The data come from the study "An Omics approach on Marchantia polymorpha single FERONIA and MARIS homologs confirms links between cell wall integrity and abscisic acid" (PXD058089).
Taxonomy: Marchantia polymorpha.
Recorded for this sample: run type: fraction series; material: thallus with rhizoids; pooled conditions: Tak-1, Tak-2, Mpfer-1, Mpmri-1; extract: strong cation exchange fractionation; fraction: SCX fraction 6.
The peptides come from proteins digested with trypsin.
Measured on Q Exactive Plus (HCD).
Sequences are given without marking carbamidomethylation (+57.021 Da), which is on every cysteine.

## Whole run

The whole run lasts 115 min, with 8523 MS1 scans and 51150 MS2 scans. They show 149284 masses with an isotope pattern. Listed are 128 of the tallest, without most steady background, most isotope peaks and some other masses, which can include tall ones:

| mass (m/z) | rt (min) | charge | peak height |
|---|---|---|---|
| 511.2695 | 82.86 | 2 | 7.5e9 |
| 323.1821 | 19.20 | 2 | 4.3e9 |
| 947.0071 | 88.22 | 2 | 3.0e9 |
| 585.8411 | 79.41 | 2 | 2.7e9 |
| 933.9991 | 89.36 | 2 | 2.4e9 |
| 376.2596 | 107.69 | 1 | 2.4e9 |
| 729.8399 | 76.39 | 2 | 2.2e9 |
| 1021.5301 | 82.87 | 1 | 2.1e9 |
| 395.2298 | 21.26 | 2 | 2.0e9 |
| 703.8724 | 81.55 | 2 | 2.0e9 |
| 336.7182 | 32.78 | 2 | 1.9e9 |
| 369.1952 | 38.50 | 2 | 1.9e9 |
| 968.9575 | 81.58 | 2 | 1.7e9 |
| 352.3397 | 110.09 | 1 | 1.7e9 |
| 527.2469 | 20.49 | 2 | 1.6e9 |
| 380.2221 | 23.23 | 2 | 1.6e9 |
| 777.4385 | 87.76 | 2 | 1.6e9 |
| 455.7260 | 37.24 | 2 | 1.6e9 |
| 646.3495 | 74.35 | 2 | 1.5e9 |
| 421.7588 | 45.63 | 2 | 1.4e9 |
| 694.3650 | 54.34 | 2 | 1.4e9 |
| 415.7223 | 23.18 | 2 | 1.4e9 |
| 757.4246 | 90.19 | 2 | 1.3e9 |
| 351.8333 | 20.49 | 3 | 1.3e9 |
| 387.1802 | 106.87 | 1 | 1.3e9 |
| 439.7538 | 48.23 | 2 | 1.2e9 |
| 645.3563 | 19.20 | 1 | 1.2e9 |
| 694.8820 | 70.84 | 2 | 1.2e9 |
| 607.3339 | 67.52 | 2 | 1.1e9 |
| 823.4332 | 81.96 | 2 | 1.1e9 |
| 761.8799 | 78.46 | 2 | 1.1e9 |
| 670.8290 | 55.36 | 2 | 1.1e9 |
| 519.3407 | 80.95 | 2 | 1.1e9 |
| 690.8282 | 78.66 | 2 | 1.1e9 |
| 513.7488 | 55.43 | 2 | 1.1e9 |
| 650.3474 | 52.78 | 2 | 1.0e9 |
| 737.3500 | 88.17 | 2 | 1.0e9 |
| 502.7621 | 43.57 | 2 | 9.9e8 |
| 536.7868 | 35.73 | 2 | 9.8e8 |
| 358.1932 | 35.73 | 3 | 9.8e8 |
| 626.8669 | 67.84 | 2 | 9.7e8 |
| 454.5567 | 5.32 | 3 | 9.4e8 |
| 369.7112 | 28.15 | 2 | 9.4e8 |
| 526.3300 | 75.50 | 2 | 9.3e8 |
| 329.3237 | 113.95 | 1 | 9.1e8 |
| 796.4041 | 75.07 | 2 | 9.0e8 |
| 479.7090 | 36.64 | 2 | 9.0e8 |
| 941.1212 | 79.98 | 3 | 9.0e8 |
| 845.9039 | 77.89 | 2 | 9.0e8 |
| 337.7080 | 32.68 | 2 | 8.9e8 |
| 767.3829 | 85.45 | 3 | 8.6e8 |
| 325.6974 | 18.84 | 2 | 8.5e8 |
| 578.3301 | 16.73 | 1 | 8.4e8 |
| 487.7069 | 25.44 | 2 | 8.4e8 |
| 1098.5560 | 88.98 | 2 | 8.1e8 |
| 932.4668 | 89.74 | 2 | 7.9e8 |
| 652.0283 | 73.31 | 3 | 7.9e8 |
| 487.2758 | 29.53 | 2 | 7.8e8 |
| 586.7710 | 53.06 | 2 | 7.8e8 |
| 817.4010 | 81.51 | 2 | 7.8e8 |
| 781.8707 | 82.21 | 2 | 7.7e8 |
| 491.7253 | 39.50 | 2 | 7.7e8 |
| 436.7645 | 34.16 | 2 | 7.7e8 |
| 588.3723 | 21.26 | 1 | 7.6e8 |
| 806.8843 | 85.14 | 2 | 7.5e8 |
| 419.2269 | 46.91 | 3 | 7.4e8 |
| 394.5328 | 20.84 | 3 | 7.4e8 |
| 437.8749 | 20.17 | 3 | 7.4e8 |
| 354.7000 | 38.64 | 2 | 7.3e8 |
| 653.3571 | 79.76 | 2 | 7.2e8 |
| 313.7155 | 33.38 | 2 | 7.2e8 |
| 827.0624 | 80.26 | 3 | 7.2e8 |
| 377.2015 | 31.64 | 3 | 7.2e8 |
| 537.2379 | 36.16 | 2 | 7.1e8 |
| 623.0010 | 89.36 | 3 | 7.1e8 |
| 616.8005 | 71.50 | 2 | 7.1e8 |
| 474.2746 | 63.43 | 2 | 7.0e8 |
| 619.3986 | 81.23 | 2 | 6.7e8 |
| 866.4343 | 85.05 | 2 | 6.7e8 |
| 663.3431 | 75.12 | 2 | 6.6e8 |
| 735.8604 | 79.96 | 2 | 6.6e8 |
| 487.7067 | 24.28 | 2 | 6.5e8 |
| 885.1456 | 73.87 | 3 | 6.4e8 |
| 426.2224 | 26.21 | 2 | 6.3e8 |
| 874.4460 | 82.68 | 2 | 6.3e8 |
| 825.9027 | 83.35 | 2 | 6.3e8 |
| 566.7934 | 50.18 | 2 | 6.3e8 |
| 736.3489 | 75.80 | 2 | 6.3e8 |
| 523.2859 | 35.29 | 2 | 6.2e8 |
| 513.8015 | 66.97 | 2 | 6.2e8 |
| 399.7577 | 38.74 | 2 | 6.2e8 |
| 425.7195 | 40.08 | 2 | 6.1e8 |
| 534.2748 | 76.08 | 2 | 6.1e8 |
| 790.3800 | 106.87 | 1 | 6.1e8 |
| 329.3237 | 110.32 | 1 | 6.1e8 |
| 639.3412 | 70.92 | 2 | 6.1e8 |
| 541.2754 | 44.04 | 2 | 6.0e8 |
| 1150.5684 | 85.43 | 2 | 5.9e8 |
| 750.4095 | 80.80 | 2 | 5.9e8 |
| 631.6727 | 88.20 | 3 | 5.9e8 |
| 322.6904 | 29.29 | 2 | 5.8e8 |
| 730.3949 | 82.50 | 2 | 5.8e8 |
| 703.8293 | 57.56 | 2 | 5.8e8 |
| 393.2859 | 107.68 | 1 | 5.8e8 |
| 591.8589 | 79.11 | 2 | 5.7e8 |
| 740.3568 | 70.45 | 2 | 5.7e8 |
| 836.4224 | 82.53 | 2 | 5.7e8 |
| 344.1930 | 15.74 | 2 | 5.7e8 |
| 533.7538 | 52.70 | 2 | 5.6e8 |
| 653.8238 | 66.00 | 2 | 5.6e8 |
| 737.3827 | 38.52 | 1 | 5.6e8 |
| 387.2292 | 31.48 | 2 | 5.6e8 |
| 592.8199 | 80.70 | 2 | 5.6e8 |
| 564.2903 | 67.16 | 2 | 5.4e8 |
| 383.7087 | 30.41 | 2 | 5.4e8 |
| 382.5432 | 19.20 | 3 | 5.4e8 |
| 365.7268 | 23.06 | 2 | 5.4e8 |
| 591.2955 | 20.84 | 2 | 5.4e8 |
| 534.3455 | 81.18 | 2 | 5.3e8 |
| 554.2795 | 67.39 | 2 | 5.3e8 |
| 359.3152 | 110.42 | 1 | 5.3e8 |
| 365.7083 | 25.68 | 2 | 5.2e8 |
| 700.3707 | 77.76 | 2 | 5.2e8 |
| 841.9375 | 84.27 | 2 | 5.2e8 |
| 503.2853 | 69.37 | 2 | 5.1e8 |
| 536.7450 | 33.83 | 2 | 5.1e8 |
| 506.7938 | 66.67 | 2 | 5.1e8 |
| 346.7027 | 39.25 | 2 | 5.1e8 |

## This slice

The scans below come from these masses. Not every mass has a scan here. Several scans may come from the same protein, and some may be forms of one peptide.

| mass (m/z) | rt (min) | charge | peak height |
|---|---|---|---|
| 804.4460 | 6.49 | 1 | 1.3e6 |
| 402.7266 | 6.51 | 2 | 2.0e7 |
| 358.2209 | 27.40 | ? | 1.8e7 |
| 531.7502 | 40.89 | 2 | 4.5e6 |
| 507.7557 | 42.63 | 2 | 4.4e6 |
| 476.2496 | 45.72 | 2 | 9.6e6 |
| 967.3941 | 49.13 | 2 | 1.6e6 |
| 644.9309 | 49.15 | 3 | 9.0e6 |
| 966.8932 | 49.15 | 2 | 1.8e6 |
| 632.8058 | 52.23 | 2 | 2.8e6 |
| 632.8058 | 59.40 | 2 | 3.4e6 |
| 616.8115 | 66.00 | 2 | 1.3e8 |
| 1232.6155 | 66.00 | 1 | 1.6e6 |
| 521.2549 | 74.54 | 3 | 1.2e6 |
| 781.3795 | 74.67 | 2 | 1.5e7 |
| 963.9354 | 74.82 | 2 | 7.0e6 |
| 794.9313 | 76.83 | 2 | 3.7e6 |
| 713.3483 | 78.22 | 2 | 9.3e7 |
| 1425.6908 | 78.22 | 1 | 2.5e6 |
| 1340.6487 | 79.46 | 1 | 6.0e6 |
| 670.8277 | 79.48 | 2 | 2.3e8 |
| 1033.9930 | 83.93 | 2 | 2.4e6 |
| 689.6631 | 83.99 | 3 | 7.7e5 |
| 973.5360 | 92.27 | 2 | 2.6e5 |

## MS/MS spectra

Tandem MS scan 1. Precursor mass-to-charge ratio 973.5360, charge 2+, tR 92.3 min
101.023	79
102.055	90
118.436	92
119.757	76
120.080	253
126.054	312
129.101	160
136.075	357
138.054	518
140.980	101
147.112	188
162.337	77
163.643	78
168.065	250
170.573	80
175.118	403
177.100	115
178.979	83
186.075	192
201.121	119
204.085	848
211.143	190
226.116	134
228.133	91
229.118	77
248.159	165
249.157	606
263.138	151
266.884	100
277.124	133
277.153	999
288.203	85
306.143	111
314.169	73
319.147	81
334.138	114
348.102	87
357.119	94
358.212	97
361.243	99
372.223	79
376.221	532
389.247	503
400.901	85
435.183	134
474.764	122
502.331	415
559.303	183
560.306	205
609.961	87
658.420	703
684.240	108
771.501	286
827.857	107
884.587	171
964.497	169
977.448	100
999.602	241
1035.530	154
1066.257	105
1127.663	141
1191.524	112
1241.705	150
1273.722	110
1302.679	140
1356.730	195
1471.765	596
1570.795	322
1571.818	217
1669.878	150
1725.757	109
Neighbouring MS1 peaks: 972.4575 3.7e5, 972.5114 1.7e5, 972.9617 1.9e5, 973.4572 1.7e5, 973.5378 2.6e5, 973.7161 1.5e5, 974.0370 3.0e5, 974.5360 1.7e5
Assignments:
ion	m/z
y1 +R	175.118
y2 +L	288.203
y3 +T	389.247
y4 +I	502.331
y6 +GV	658.420
y7 +I	771.501
y8 +L	884.587
y9 +D	999.602
y10 +Q	1127.663
y11 +N	1241.705
y12 +D	1356.730
y13 +D	1471.765
b2 +IY	277.153
b3 +V	376.221
y3-17	372.223
b3-18	358.212
a2	249.157
int. DL-28	201.121
int. DL	229.118
int. YV	263.138
int. VVD	314.169
immonium Y	136.075
Interpretation: IYVVDDNQDLIGVITLR
Chance of being right: 99%
Protein: CBS domain-containing protein (AXG93_2834s1250, A0A176WH12)

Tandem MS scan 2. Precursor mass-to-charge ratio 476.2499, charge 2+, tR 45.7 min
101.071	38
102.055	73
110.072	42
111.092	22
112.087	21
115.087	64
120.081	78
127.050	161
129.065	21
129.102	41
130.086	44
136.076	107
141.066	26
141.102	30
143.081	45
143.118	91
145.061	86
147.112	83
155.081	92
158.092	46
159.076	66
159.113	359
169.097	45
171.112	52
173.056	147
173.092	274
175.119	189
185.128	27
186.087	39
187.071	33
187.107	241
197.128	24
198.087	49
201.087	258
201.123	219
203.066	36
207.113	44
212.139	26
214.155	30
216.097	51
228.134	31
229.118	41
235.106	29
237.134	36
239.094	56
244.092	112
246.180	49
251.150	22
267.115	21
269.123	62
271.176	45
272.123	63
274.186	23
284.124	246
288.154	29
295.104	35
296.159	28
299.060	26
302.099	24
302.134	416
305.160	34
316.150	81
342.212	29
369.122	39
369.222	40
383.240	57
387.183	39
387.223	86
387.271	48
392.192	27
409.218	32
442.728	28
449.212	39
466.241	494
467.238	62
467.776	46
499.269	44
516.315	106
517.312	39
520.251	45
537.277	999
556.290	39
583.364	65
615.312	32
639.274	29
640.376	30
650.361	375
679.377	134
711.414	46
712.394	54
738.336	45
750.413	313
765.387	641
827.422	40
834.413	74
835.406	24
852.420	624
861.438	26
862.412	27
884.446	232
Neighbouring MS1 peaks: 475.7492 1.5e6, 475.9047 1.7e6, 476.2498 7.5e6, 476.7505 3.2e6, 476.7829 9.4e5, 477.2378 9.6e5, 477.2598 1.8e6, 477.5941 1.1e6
Assignments:
ion	m/z
y1 +R	175.119
y3 +SF	409.218
y4 +G	466.241
y5 +A	537.277
y6 +I	650.361
y7 +D	765.387
y8 +S	852.420
b2 +VS	187.107
b3 +D	302.134
y1-17	158.092
y2-17	305.160
y3-17	392.192
y4-17	449.212
y5-17	520.251
y8-18	834.413
b2-18	169.097
b3-18	284.124
a2	159.113
prec-18^2+	467.238
int. AG-28	101.071
int. GS-18	127.050
int. AG	129.065
int. GS	145.061
int. IA	185.128
int. AGS-18	198.087
int. DI-28	201.123
int. SD	203.066
int. SF-28	207.113
int. AGS	216.097
int. DI	229.118
int. SF	235.106
int. SDI	316.150
immonium R-17	112.087
immonium F	120.081
Interpretation: VSDIAGSFR
Chance of being right: 99%
Protein: CBS domain-containing protein (AXG93_2834s1250, A0A176WH12)
Further peaks fit a co-eluting peptide: GDAAGGLGDESLHVK (3+), giving y1 147.112, b2 173.056, b3 244.092, y2 246.180, y3 383.240, y6 712.394, y7 827.422, y8 884.446

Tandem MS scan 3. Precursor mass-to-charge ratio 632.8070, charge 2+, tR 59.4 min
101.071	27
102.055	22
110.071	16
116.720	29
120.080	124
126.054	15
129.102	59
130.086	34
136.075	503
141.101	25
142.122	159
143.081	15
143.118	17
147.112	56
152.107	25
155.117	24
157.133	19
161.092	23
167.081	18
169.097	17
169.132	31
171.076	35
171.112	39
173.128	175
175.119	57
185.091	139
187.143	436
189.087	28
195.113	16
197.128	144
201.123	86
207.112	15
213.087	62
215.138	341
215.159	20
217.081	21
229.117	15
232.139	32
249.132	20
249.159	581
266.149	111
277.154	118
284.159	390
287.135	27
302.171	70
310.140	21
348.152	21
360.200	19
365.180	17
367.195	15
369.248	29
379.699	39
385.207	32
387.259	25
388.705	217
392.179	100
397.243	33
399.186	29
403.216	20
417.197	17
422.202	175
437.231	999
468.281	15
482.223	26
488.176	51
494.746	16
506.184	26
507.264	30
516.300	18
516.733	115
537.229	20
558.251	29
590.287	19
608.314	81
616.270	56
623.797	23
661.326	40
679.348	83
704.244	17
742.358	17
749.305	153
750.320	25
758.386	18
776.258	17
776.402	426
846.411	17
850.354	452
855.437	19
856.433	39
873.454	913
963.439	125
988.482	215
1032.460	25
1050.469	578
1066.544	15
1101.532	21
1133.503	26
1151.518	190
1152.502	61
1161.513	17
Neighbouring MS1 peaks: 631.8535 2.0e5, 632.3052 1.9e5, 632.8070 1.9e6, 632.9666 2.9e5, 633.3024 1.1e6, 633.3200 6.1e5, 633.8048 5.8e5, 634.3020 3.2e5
Assignments:
ion	m/z
y1 +K	147.112
y2 +W[Dioxidation]	365.180
y3 +G	422.202
y4 +D	537.229
y6 +DP	749.305
y7 +T	850.354
y8 +I	963.439
y8^2+	482.223
y9 +S	1050.469
y10 +T	1151.518
b2 +IT	215.138
b3 +S	302.171
b5 +IT	516.300
y1-18	129.102
y1-17	130.086
y2-17	348.152
y5-18	616.270
y9-18	1032.460
y9-18^2+	516.733
y10-18	1133.503
b2-18	197.128
b3-18	284.159
b4-18	397.243
a2	187.143
prec-18^2+	623.797
int. TSIT	403.216
int. SITD	417.197
int. PDGW[Dioxidation]	488.176
Interpretation: ITSITDPDGW[Dioxidation]K
Chance of being right: 90%
Protein: Lactoylglutathione lyase (AXG93_939s1370, A0A176VLZ5)

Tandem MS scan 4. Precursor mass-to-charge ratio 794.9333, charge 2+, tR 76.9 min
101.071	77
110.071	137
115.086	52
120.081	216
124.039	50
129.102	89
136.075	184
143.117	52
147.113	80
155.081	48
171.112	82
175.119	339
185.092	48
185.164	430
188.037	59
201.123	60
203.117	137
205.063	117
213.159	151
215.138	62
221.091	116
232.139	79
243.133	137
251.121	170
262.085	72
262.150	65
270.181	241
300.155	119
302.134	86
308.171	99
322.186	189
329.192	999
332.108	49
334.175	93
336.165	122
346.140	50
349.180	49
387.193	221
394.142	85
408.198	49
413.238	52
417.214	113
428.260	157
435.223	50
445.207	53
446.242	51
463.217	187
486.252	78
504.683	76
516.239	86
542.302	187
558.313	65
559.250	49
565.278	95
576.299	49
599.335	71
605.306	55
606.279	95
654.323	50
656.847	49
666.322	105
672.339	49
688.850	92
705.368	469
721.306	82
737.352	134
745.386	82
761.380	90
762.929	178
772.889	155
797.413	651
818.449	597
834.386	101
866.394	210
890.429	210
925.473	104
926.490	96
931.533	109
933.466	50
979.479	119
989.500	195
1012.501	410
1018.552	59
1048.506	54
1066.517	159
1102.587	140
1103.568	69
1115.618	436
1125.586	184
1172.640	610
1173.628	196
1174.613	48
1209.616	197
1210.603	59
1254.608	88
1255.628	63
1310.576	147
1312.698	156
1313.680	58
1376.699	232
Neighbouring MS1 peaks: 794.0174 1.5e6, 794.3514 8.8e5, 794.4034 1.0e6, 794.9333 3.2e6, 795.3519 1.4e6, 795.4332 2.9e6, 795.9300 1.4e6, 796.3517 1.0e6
Assignments:
ion	m/z
y1 +R	175.119
y2 +G	232.139
y3 +P	329.192
y4 +V	428.260
y5 +N	542.302
y6 +Y	705.368
y7 +I	818.449
y8 +I	931.533
y10 +PS	1115.618
y10^2+	558.313
y11 +G	1172.640
y13 +GM[Oxidation]	1376.699
y13^2+	688.850
b2 +VI	213.159
b3 +G	270.181
b4 +M[Oxidation]	417.214
y13-64	1312.698
y13-64^2+	656.847
a2	185.164
prec-64^2+	762.929
int. GM[Oxidation]G	262.085
immonium Y	136.075
Interpretation: VIGM[Oxidation]GPSIIYNVPGR
Chance of being right: 99%
Protein: 4-hydroxy-tetrahydrodipicolinate synthase (AXG93_3040s1170, A0A176VZT2)

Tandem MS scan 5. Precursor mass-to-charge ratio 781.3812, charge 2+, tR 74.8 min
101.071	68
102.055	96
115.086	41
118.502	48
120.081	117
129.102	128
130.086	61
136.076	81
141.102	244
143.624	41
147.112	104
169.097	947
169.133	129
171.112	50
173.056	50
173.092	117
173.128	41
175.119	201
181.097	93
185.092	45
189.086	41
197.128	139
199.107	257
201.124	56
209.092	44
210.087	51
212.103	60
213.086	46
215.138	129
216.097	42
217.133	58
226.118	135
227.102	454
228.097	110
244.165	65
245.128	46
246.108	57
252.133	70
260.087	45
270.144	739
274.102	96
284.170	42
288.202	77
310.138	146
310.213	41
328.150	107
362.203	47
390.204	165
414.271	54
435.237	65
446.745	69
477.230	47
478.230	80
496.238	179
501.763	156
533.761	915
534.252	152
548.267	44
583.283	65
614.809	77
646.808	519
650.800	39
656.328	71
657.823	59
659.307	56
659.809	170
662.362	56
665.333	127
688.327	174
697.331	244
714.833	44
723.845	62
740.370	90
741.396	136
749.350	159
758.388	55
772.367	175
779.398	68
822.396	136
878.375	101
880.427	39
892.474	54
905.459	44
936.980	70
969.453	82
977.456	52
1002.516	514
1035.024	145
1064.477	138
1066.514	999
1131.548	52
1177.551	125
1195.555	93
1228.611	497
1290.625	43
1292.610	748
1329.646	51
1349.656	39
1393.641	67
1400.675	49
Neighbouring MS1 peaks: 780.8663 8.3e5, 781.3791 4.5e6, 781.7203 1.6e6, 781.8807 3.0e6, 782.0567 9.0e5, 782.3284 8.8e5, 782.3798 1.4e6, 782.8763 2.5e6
Assignments:
ion	m/z
y1 +R	175.119
y2 +L	288.202
y3 +M[Oxidation]	435.237
y5 +QV	662.362
y6 +C	822.396
y7 +F	969.453
y8 +P	1066.514
y8^2+	533.761
y9 +E	1195.555
y10 +P	1292.610
y10^2+	646.808
y11^2+ +T	697.331
b2 +PA	169.097
b3 +T	270.144
b5 +PE	496.238
y7-64	905.459
y8-64	1002.516
y8-64^2+	501.763
y9-18	1177.551
y10-64	1228.611
y10-64^2+	614.809
y11-64^2+	665.333
y11-18^2+	688.327
y12-18^2+	723.845
b3-18	252.133
b5-18	478.230
a2	141.102
prec-18^2+	772.367
int. TP-28	171.112
int. AT	173.092
int. TP-18	181.097
int. TP	199.107
int. PE-18	209.092
int. PF-28	217.133
int. PE	227.102
int. PF	245.128
int. TPE-18	310.138
int. TPE	328.150
immonium Q	101.071
immonium E	102.055
immonium F	120.081
Interpretation: PATPEPFCQVM[Oxidation]LR
Chance of being right: 99%
Protein: Lactoylglutathione lyase (AXG93_939s1370, A0A176VLZ5)

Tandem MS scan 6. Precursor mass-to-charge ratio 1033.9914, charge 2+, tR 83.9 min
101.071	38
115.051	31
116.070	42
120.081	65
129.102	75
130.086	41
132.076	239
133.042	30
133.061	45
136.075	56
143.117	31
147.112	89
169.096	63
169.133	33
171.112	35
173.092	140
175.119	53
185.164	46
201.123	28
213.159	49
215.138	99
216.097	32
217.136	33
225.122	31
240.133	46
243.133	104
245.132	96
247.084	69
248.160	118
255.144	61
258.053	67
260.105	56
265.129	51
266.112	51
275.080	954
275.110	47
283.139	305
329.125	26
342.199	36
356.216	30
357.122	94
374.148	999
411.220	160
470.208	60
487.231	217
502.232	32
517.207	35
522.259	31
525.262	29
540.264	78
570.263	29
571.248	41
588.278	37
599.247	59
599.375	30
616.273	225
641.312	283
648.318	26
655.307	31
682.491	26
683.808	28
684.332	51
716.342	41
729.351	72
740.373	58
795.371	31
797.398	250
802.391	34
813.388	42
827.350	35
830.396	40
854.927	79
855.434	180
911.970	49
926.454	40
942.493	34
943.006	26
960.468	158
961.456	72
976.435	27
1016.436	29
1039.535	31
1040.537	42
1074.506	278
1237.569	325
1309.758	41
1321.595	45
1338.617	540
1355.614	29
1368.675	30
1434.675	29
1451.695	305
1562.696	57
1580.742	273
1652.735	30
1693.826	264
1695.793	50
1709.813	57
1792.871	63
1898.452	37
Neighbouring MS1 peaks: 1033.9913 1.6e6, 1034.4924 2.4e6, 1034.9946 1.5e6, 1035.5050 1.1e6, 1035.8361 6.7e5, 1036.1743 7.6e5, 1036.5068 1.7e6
Assignments:
ion	m/z
y1 +K	147.112
y2 +T	248.160
y3 +Y	411.220
y4 +E	540.264
y5 +T	641.312
y6 +V	740.373
y7 +G	797.398
y8 +Y	960.468
y9 +N	1074.506
y10 +Y	1237.569
y11 +T	1338.617
y12 +L	1451.695
y13 +E	1580.742
y14 +L	1693.826
b2 +NC	275.080
b3 +V	374.148
b4 +L	487.231
b5 +E	616.273
b6 +L	729.351
b7 +T	830.396
y1-18	129.102
y1-17	130.086
y11-17	1321.595
y12-17	1434.675
b2-17	258.053
b3-17	357.122
b4-17	470.208
b5-17	599.247
b8-17	976.435
a2	247.084
a5	588.278
int. VL-28	185.164
int. VT	201.123
int. VL	213.159
int. LT	215.138
int. LE-18	225.122
int. LE	243.133
int. CV	260.105
int. VLE	342.199
int. LEL	356.216
int. CVLE	502.232
immonium C(cam)	133.042
immonium Y	136.075
Interpretation: NCVLELTYNYGVTEYTK
Chance of being right: 99%
Protein: Lactoylglutathione lyase (AXG93_939s1370, A0A176VLZ5)

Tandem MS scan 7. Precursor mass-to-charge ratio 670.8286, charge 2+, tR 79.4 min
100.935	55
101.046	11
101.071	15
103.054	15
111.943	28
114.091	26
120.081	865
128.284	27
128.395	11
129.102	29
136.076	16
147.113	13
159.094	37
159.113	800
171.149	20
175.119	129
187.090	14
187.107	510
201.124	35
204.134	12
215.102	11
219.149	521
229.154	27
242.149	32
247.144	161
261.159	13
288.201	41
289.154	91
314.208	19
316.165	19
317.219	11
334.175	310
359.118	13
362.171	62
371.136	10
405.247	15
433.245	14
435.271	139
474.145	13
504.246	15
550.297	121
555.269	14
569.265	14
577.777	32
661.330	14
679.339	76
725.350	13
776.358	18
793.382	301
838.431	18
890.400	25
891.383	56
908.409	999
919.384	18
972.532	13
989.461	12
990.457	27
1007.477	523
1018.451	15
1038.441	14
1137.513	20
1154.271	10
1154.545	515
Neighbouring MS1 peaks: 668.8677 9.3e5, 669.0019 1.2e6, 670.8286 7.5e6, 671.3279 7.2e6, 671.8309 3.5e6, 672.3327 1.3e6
Assignments:
ion	m/z
y1 +R	175.119
y2 +L	288.201
y3 +F	435.271
y4 +D	550.297
y5 +E	679.339
y6 +N	793.382
y7 +D	908.409
y8 +V	1007.477
y8^2+	504.246
y9 +F	1154.545
y9^2+	577.777
b2 +SV	187.107
b3 +F	334.175
b4 +V	433.245
y5-18	661.330
y6-17	776.358
y7-18	890.400
y7-17	891.383
y8-18	989.461
y8-17	990.457
y9-17	1137.513
y9-17^2+	569.265
b3-18	316.165
a2	159.113
a4	405.247
int. VD	215.102
int. VF-28	219.149
int. VF	247.144
int. FL	261.159
int. DNE	359.118
int. FVD	362.171
int. DNED	474.145
immonium F	120.081
Interpretation: SVFVDNEDFLR
Chance of being right: 99%
Protein: Lactoylglutathione lyase (AXG93_939s1370, A0A176VLZ5)

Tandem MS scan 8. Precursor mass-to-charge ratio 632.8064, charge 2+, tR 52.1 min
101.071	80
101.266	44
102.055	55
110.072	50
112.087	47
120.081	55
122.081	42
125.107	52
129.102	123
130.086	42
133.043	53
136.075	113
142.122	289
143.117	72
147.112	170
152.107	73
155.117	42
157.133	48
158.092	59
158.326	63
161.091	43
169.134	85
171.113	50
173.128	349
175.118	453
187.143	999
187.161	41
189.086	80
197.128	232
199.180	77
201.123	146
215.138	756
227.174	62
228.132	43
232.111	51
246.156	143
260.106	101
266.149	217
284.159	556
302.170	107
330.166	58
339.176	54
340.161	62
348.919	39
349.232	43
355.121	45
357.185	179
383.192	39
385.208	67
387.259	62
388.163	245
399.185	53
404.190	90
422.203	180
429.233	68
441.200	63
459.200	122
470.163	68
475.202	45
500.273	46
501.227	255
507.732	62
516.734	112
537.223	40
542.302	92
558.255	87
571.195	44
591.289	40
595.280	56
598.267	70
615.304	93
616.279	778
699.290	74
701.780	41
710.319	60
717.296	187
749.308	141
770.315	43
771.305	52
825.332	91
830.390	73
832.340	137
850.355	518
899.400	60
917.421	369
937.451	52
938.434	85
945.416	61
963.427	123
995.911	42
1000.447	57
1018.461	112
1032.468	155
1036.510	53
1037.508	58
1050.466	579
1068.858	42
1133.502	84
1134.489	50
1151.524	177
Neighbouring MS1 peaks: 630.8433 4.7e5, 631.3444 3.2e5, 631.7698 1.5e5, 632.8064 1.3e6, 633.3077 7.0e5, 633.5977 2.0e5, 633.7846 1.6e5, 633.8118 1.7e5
The same precursor as scan 3, but 7 min earlier. Recurring here: that scan's b3, y1, y3, y4, y6, y7, y9 and y10.
Assignments:
ion	m/z
y1 +K	147.112
y3 +GW[Dioxidation]	422.203
y4 +D	537.223
y6 +DP	749.308
y7 +T	850.355
y9 +SI	1050.466
y10 +T	1151.524
b2 +IT	215.138
b3 +S	302.170
y1-18	129.102
y1-17	130.086
y3-18	404.190
y7-18	832.340
y9-18	1032.468
y9-18^2+	516.734
y10-18	1133.502
y10-17	1134.489
b2-18	197.128
b3-18	284.159
a2	187.143
int. TS-28	161.091
int. SI-28	173.128
int. TS	189.086
int. SI	201.123
int. ITD	330.166
Interpretation: ITSITDPDGW[Dioxidation]K
Chance of being right: 90%
Protein: Lactoylglutathione lyase (AXG93_939s1370, A0A176VLZ5)

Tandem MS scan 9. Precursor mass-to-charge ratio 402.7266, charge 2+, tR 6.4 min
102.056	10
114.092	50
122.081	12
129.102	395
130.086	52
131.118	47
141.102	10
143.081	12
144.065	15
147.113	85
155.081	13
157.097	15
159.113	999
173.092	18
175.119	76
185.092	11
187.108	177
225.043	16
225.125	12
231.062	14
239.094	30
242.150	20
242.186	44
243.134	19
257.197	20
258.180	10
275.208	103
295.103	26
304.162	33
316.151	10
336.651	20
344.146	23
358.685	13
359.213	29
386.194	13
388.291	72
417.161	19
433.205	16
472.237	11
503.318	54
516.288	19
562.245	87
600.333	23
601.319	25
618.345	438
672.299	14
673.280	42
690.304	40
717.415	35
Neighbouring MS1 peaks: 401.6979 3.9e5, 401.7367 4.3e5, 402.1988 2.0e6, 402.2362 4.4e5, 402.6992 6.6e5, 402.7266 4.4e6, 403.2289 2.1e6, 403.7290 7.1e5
Assignments:
ion	m/z
y1 +K	147.113
y2 +K	275.208
y3 +I	388.291
y4 +D	503.318
y5 +D	618.345
y6 +V	717.415
y6^2+	359.213
b2 +SV	187.108
b4 +DD	417.161
y1-18	129.102
y1-17	130.086
y2-18	257.197
y2-17	258.180
y5-18	600.333
y5-17	601.319
a2	159.113
int. DD	231.062
int. IK	242.186
int. DDI	344.146
int. DDIK	472.237
Interpretation: SVDDIKK
Chance of being right: 99%
Protein: 4-hydroxy-tetrahydrodipicolinate synthase (AXG93_3040s1170, A0A176VZT2)

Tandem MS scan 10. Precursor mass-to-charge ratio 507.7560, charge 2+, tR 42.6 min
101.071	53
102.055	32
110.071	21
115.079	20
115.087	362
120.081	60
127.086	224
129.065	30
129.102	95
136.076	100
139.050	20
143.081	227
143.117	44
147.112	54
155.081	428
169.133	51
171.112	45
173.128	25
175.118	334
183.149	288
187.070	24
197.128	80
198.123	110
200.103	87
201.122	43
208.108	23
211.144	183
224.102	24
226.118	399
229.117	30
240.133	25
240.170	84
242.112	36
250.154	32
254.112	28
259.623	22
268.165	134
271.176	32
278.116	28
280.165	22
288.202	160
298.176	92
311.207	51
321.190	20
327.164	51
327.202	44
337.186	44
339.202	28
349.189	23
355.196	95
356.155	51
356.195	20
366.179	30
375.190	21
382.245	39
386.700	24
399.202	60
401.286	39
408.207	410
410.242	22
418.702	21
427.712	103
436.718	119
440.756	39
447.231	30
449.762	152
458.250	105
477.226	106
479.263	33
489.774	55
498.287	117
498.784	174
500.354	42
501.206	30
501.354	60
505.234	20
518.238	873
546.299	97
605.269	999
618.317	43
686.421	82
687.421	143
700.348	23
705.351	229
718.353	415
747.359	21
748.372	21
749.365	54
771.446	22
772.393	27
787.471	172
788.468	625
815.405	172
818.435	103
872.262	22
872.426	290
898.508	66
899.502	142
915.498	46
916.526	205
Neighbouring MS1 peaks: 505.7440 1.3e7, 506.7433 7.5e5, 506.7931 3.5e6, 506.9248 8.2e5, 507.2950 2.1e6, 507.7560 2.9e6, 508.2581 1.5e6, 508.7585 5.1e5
Assignments:
ion	m/z
y1 +R	175.118
y4 +PMD	518.238
y5 +S	605.269
y6 +L	718.353
y7 +P	815.405
y7^2+	408.207
y8 +G	872.426
y8^2+	436.718
b2 +AA	143.081
b3 +G	200.103
b5 +PL	410.242
y6-18	700.348
y7-18^2+	399.202
y8-18^2+	427.712
b6-18	479.263
a2	115.087
a5	382.245
int. AG-28	101.071
int. GP-28	127.086
int. AG	129.065
int. GP	155.081
int. LS-28	173.128
int. PL-28	183.149
int. LS	201.122
int. PL	211.144
int. AGP	226.118
int. GPL	268.165
int. PLS-18	280.165
int. PLS	298.176
int. AGPL	339.202
int. GPLS	355.196
Interpretation: AAGPLSPMDR
Chance of being right: 99%
Protein: CBS domain-containing protein (AXG93_2834s1250, A0A176WH12)

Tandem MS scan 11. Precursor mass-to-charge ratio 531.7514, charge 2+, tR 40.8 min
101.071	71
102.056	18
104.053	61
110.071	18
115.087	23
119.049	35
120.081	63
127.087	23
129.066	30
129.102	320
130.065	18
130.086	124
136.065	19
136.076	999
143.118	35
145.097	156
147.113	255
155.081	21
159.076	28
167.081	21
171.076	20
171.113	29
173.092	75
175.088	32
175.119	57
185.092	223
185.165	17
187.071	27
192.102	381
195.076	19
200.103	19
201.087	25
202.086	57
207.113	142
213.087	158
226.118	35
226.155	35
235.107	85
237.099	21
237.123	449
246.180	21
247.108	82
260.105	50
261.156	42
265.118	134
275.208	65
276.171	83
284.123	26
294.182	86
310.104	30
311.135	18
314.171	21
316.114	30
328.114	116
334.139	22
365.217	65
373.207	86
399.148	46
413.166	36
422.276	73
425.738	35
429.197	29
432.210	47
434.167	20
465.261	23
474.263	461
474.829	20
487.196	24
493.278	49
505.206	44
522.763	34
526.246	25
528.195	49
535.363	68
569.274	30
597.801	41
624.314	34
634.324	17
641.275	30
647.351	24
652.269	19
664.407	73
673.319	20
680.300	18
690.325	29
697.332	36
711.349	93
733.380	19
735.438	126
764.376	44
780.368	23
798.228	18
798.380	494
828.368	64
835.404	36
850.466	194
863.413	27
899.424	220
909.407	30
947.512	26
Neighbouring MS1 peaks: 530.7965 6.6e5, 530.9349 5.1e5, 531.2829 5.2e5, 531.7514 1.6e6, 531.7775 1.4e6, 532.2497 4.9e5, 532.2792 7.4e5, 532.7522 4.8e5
Assignments:
ion	m/z
y1 +K	147.113
y2 +F	294.182
y3 +A	365.217
y4 +Q	493.278
y5 +M	624.314
y6 +S	711.349
y7 +S	798.380
y8 +T	899.424
b2 +YT	265.118
y1-18	129.102
y1-17	130.086
y2-18	276.171
y7-18	780.368
b2-18	247.108
b3-18	334.139
a2	237.123
int. QA	200.103
int. MQ	260.105
int. SSMQ	434.167
immonium Q	101.071
immonium M	104.053
immonium F	120.081
immonium Y	136.076
Interpretation: YTSSMQAFK
Chance of being right: 99%
Protein: ADP/ATP translocase (AXG93_1217s1620, A0A176VT10)

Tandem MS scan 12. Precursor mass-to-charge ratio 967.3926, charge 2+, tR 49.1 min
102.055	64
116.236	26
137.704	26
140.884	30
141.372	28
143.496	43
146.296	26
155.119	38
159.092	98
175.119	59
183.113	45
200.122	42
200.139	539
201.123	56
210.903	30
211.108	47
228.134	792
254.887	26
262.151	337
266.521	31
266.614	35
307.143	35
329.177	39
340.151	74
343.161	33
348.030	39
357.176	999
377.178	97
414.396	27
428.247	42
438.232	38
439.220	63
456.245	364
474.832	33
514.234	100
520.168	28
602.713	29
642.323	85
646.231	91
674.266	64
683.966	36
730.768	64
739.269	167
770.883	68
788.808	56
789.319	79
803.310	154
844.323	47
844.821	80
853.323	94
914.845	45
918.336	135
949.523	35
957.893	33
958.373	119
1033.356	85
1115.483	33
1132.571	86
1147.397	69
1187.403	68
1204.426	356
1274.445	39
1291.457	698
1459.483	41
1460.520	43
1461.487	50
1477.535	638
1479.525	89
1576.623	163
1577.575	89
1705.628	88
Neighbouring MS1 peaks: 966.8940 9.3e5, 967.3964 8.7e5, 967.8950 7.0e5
Assignments:
ion	m/z
y1 +R	175.119
y2 +S	262.151
y3 +D	377.178
y4 +H	514.234
y5 +C	674.266
y6 +E	803.310
y7 +D	918.336
y8 +D	1033.356
y9 +N	1147.397
y10 +G	1204.426
y10^2+	602.713
y11 +S	1291.457
y11^2+	646.231
y12 +W	1477.535
y12^2+	739.269
y13^2+ +V	788.808
y14^2+ +E	853.323
b2 +NI	228.134
b3 +E	357.176
b4 +V	456.245
b5 +W	642.323
y10-17	1187.403
y12-17	1460.520
y14-18^2+	844.323
y14-17^2+	844.821
b2-17	211.108
b3-17	340.151
b4-18	438.232
b4-17	439.220
a2	200.139
a3	329.177
a4	428.247
prec-18^2+	957.893
prec-17^2+	958.373
immonium E	102.055
immonium W	159.092
Interpretation: NIEVWSGNDDECHDSR isolated at M+1
Chance of being right: 99%
Protein: 4-hydroxy-tetrahydrodipicolinate synthase (AXG93_3040s1170, A0A176VZT2)

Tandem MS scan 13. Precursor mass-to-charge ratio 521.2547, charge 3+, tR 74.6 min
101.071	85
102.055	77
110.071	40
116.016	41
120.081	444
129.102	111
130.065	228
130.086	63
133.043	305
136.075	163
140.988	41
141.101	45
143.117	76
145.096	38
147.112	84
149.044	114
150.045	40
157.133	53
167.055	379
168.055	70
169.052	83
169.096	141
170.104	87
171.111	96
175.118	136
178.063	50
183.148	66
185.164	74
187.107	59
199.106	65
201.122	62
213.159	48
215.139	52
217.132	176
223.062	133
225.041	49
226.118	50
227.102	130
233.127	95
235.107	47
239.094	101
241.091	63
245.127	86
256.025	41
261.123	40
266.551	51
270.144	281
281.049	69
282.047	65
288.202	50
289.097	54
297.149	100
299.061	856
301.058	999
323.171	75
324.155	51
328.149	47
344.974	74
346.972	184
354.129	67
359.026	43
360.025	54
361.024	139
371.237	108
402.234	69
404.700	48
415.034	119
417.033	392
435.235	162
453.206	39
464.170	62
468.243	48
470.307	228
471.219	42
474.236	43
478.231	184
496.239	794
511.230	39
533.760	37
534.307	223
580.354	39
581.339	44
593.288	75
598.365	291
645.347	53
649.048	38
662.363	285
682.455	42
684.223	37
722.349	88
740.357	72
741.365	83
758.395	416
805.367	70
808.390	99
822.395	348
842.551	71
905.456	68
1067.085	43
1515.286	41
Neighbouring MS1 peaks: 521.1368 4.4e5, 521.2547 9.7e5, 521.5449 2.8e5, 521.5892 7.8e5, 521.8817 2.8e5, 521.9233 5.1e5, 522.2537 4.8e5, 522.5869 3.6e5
The same neutral mass as scan 5, in a different charge state and at about the same time. Recurring here: scan 5's b3, b5, y1, y2, y3, y5, y6 and y8^2+.
Assignments:
ion	m/z
y1 +R	175.118
y2 +L	288.202
y3 +M[Oxidation]	435.235
y4 +V	534.307
y5 +Q	662.363
y6 +C	822.395
y8^2+ +PF	533.760
b2 +PA	169.096
b3 +T	270.144
b5 +PE	496.239
b6 +P	593.288
b7 +F	740.357
y3-64	371.237
y4-64	470.307
y5-64	598.365
y5-17^2+	323.171
y6-64	758.395
y6-17	805.367
b5-18	478.231
b7-18	722.349
a2	141.101
a5	468.243
int. PEP	324.155
int. TPE	328.149
int. PEPF	471.219
immonium Q	101.071
immonium E	102.055
immonium F	120.081
immonium C(cam)	133.043
Interpretation: PATPEPFCQVM[Oxidation]LR
Chance of being right: 99%
Protein: Lactoylglutathione lyase (AXG93_939s1370, A0A176VLZ5)

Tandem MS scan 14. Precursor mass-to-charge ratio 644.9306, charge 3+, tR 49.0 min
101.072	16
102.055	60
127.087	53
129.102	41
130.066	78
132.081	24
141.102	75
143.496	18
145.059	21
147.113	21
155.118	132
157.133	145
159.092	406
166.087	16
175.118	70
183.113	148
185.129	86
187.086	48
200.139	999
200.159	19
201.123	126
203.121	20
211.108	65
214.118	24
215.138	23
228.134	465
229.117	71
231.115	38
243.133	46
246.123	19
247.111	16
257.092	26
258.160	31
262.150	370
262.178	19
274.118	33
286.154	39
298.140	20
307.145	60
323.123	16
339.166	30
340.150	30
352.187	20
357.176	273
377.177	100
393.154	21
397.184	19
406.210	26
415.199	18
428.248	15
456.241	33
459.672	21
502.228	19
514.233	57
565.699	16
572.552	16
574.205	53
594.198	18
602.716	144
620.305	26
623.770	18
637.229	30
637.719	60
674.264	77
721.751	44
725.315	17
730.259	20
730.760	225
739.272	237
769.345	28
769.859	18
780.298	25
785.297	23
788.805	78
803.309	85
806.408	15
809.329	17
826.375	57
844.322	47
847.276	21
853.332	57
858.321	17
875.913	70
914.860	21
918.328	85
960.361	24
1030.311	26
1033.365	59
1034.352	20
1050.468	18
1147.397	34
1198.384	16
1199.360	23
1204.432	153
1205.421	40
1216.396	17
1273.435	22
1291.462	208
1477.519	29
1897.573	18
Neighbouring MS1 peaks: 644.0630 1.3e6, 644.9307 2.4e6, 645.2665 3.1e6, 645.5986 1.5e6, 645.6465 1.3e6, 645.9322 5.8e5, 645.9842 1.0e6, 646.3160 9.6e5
Assignments:
ion	m/z
y1 +R	175.118
y2 +S	262.150
y3 +D	377.177
y4 +H	514.233
y5 +C	674.264
y6 +E	803.309
y7 +D	918.328
y7^2+	459.672
y8 +D	1033.365
y9 +N	1147.397
y9^2+	574.205
y10 +G	1204.432
y10^2+	602.716
y11 +S	1291.462
y12 +W	1477.519
y12^2+	739.272
y13^2+ +V	788.805
y14^2+ +E	853.332
b2 +NI	228.134
b3 +E	357.176
b4 +V	456.241
y6-18	785.297
y6-18^2+	393.154
y9-17^2+	565.699
y10-17^2+	594.198
y11-18	1273.435
y11-18^2+	637.229
y11-17^2+	637.719
y12-18^2+	730.259
y12-17^2+	730.760
y13-17^2+	780.298
y14-18^2+	844.322
b2-17	211.108
b3-18	339.166
b3-17	340.150
b7-17	769.345
a2	200.139
a4	428.248
int. SG	145.059
int. EV-28	201.123
int. IE-28	215.138
int. EV	229.117
int. IE	243.133
int. WS-28	246.123
int. VW-28	258.160
int. WS	274.118
int. VW	286.154
int. EVW-18	397.184
int. EVW	415.199
int. EVWS	502.228
immonium E	102.055
immonium W	159.092
Interpretation: NIEVWSGNDDECHDSR
Chance of being right: 99%
Protein: 4-hydroxy-tetrahydrodipicolinate synthase (AXG93_3040s1170, A0A176VZT2)
Further peaks fit a co-eluting peptide: AIVNAQCKDESVDVVCK (3+), giving y1 147.113, b2 185.129, y2 307.145, y3 406.210, y5 620.305, y7 806.408, y9 1050.468

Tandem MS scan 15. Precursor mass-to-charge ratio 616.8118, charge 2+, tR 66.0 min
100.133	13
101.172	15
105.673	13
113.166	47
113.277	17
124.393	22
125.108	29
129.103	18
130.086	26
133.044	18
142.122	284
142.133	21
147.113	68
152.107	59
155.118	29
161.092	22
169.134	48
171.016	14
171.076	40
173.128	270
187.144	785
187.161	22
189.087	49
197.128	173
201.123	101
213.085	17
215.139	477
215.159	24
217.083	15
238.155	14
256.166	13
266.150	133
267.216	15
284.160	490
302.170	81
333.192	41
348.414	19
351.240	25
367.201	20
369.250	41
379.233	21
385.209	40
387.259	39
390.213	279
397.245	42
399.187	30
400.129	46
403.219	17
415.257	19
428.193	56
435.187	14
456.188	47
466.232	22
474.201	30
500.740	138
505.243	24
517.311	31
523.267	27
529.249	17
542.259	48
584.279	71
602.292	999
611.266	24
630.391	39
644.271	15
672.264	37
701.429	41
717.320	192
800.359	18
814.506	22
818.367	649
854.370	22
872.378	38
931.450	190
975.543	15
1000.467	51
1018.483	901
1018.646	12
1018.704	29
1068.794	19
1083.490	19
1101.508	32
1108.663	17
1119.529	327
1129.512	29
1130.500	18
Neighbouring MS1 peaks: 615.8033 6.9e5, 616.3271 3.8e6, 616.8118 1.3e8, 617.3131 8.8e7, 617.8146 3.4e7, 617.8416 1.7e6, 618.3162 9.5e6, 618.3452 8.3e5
Against scan 8, this peptide measures about 31.99 Da lighter. The peaks in common include that scan's b2, b3 and y1. Shifted by that mass: that scan's y3 to 390.213, y4 to 505.243, y6 to 717.320, y7 to 818.367, y9 to 1018.483.
Assignments:
ion	m/z
y1 +K	147.113
y2 +W	333.192
y3 +G	390.213
y4 +D	505.243
y5 +P	602.292
y6 +D	717.320
y7 +T	818.367
y8 +I	931.450
y8^2+	466.232
y9 +S	1018.483
y10 +T	1119.529
b2 +IT	215.139
b3 +S	302.170
b4 +I	415.257
y1-18	129.103
y1-17	130.086
y5-18	584.279
y7-18	800.359
y9-18	1000.467
y9-18^2+	500.740
b2-18	197.128
b3-18	284.160
b4-18	397.245
a2	187.144
a4	387.259
int. TS-28	161.092
int. TS-18	171.076
int. SI-28	173.128
int. TS	189.087
int. SI	201.123
int. DP	213.085
int. TD	217.083
int. TSIT	403.219
int. PDGW	456.188
Interpretation: ITSITDPDGWK
Chance of being right: 99%
Protein: Lactoylglutathione lyase (AXG93_939s1370, A0A176VLZ5)

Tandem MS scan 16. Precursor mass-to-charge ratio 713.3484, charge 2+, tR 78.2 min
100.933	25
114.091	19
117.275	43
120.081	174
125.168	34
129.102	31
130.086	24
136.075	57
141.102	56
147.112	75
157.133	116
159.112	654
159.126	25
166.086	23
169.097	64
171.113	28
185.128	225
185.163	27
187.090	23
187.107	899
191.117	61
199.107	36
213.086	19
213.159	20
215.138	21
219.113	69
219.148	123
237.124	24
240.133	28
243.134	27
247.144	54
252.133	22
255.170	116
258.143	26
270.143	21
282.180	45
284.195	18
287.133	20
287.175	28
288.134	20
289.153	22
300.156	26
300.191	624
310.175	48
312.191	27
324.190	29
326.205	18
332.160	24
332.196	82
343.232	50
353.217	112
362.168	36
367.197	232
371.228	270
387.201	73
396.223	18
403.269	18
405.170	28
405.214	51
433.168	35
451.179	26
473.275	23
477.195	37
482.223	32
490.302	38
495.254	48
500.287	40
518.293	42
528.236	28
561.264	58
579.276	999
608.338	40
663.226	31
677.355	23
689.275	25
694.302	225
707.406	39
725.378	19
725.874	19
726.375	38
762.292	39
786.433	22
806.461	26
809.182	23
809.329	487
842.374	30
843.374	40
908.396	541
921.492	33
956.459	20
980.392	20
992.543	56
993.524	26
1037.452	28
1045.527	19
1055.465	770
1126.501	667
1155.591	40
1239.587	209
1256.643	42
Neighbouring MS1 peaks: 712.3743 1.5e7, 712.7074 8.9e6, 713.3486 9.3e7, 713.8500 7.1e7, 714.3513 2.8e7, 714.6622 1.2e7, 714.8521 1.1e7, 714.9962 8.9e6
Assignments:
ion	m/z
y1 +K	147.112
y2 +Y	310.175
y3 +G	367.197
y4 +D	482.223
y5 +P	579.276
y6 +D	694.302
y7 +D	809.329
y7^2+	405.170
y8 +V	908.396
y9 +F	1055.465
y9^2+	528.236
y10 +A	1126.501
y11 +I	1239.587
b2 +SV	187.107
b3 +I	300.191
b4 +A	371.228
b5 +F	518.293
y1-18	129.102
y1-17	130.086
y5-18	561.264
y9-18	1037.452
b2-18	169.097
b3-18	282.180
b4-18	353.217
b5-18	500.287
a2	159.112
a4	343.232
a5	490.302
int. IA-28	157.133
int. IA	185.128
int. VI-28	185.163
int. AF-28	191.117
int. DP	213.086
int. VI	213.159
int. AF	219.113
int. FV-28	219.148
int. FV	247.144
int. VIA	284.195
int. IAF	332.196
int. FVD	362.168
int. PDGY	433.168
int. FVDD	477.195
immonium F	120.081
immonium Y	136.075
Interpretation: SVIAFVDDPDGYK
Chance of being right: 99%
Protein: Lactoylglutathione lyase (AXG93_939s1370, A0A176VLZ5)

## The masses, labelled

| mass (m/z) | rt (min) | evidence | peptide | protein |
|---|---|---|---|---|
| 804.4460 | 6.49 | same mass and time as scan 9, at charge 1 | SVDDIKK | 4-hydroxy-tetrahydrodipicolinate synthase (A0A176VZT2) |
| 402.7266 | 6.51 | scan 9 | SVDDIKK | 4-hydroxy-tetrahydrodipicolinate synthase (A0A176VZT2) |
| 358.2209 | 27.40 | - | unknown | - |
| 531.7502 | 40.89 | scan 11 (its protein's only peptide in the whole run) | YTSSMQAFK | ADP/ATP translocase (A0A176VT10) (rests on one peptide) |
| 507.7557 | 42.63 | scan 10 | AAGPLSPMDR | CBS domain-containing protein (A0A176WH12) |
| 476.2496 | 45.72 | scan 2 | VSDIAGSFR | CBS domain-containing protein (A0A176WH12) |
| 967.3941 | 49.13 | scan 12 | NIEVWSGNDDECHDSR isolated at M+1 | 4-hydroxy-tetrahydrodipicolinate synthase (A0A176VZT2) |
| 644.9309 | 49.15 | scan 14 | NIEVWSGNDDECHDSR | 4-hydroxy-tetrahydrodipicolinate synthase (A0A176VZT2) |
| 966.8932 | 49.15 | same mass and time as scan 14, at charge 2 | NIEVWSGNDDECHDSR | 4-hydroxy-tetrahydrodipicolinate synthase (A0A176VZT2) |
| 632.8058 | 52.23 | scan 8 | ITSITDPDGW[Dioxidation]K | Lactoylglutathione lyase (A0A176VLZ5) |
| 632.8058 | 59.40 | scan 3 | ITSITDPDGW[Dioxidation]K | Lactoylglutathione lyase (A0A176VLZ5) |
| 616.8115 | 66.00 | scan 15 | ITSITDPDGWK | Lactoylglutathione lyase (A0A176VLZ5) |
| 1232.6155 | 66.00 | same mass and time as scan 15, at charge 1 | ITSITDPDGWK | Lactoylglutathione lyase (A0A176VLZ5) |
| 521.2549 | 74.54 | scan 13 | PATPEPFCQVM[Oxidation]LR | Lactoylglutathione lyase (A0A176VLZ5) |
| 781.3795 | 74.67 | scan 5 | PATPEPFCQVM[Oxidation]LR | Lactoylglutathione lyase (A0A176VLZ5) |
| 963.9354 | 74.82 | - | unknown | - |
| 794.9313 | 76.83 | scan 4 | VIGM[Oxidation]GPSIIYNVPGR | 4-hydroxy-tetrahydrodipicolinate synthase (A0A176VZT2) |
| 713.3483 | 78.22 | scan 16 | SVIAFVDDPDGYK | Lactoylglutathione lyase (A0A176VLZ5) |
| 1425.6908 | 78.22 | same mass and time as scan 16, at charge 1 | SVIAFVDDPDGYK | Lactoylglutathione lyase (A0A176VLZ5) |
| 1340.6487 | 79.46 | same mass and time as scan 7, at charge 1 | SVFVDNEDFLR | Lactoylglutathione lyase (A0A176VLZ5) |
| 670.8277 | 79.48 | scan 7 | SVFVDNEDFLR | Lactoylglutathione lyase (A0A176VLZ5) |
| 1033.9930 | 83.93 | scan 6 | NCVLELTYNYGVTEYTK | Lactoylglutathione lyase (A0A176VLZ5) |
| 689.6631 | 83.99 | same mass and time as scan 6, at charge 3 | NCVLELTYNYGVTEYTK | Lactoylglutathione lyase (A0A176VLZ5) |
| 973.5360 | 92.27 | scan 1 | IYVVDDNQDLIGVITLR | CBS domain-containing protein (A0A176WH12) |

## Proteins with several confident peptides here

- Scans 1, 2 and 10: 3 peptides of CBS domain-containing protein (AXG93_2834s1250, A0A176WH12). These scans cover residues 22-31, 149-157 and 347-363 of its 399 residues.
- Scans 3, 5, 6, 7, 8, 13, 15 and 16: 5 peptides of Lactoylglutathione lyase (AXG93_939s1370, A0A176VLZ5). These scans cover residues 208-220, 227-239, 282-298 and 340-361 of its 364 residues.
- Scans 4, 9, 12 and 14: 3 peptides of 4-hydroxy-tetrahydrodipicolinate synthase (AXG93_3040s1170, A0A176VZT2). These scans cover residues 91-97, 217-231 and 269-284 of its 397 residues.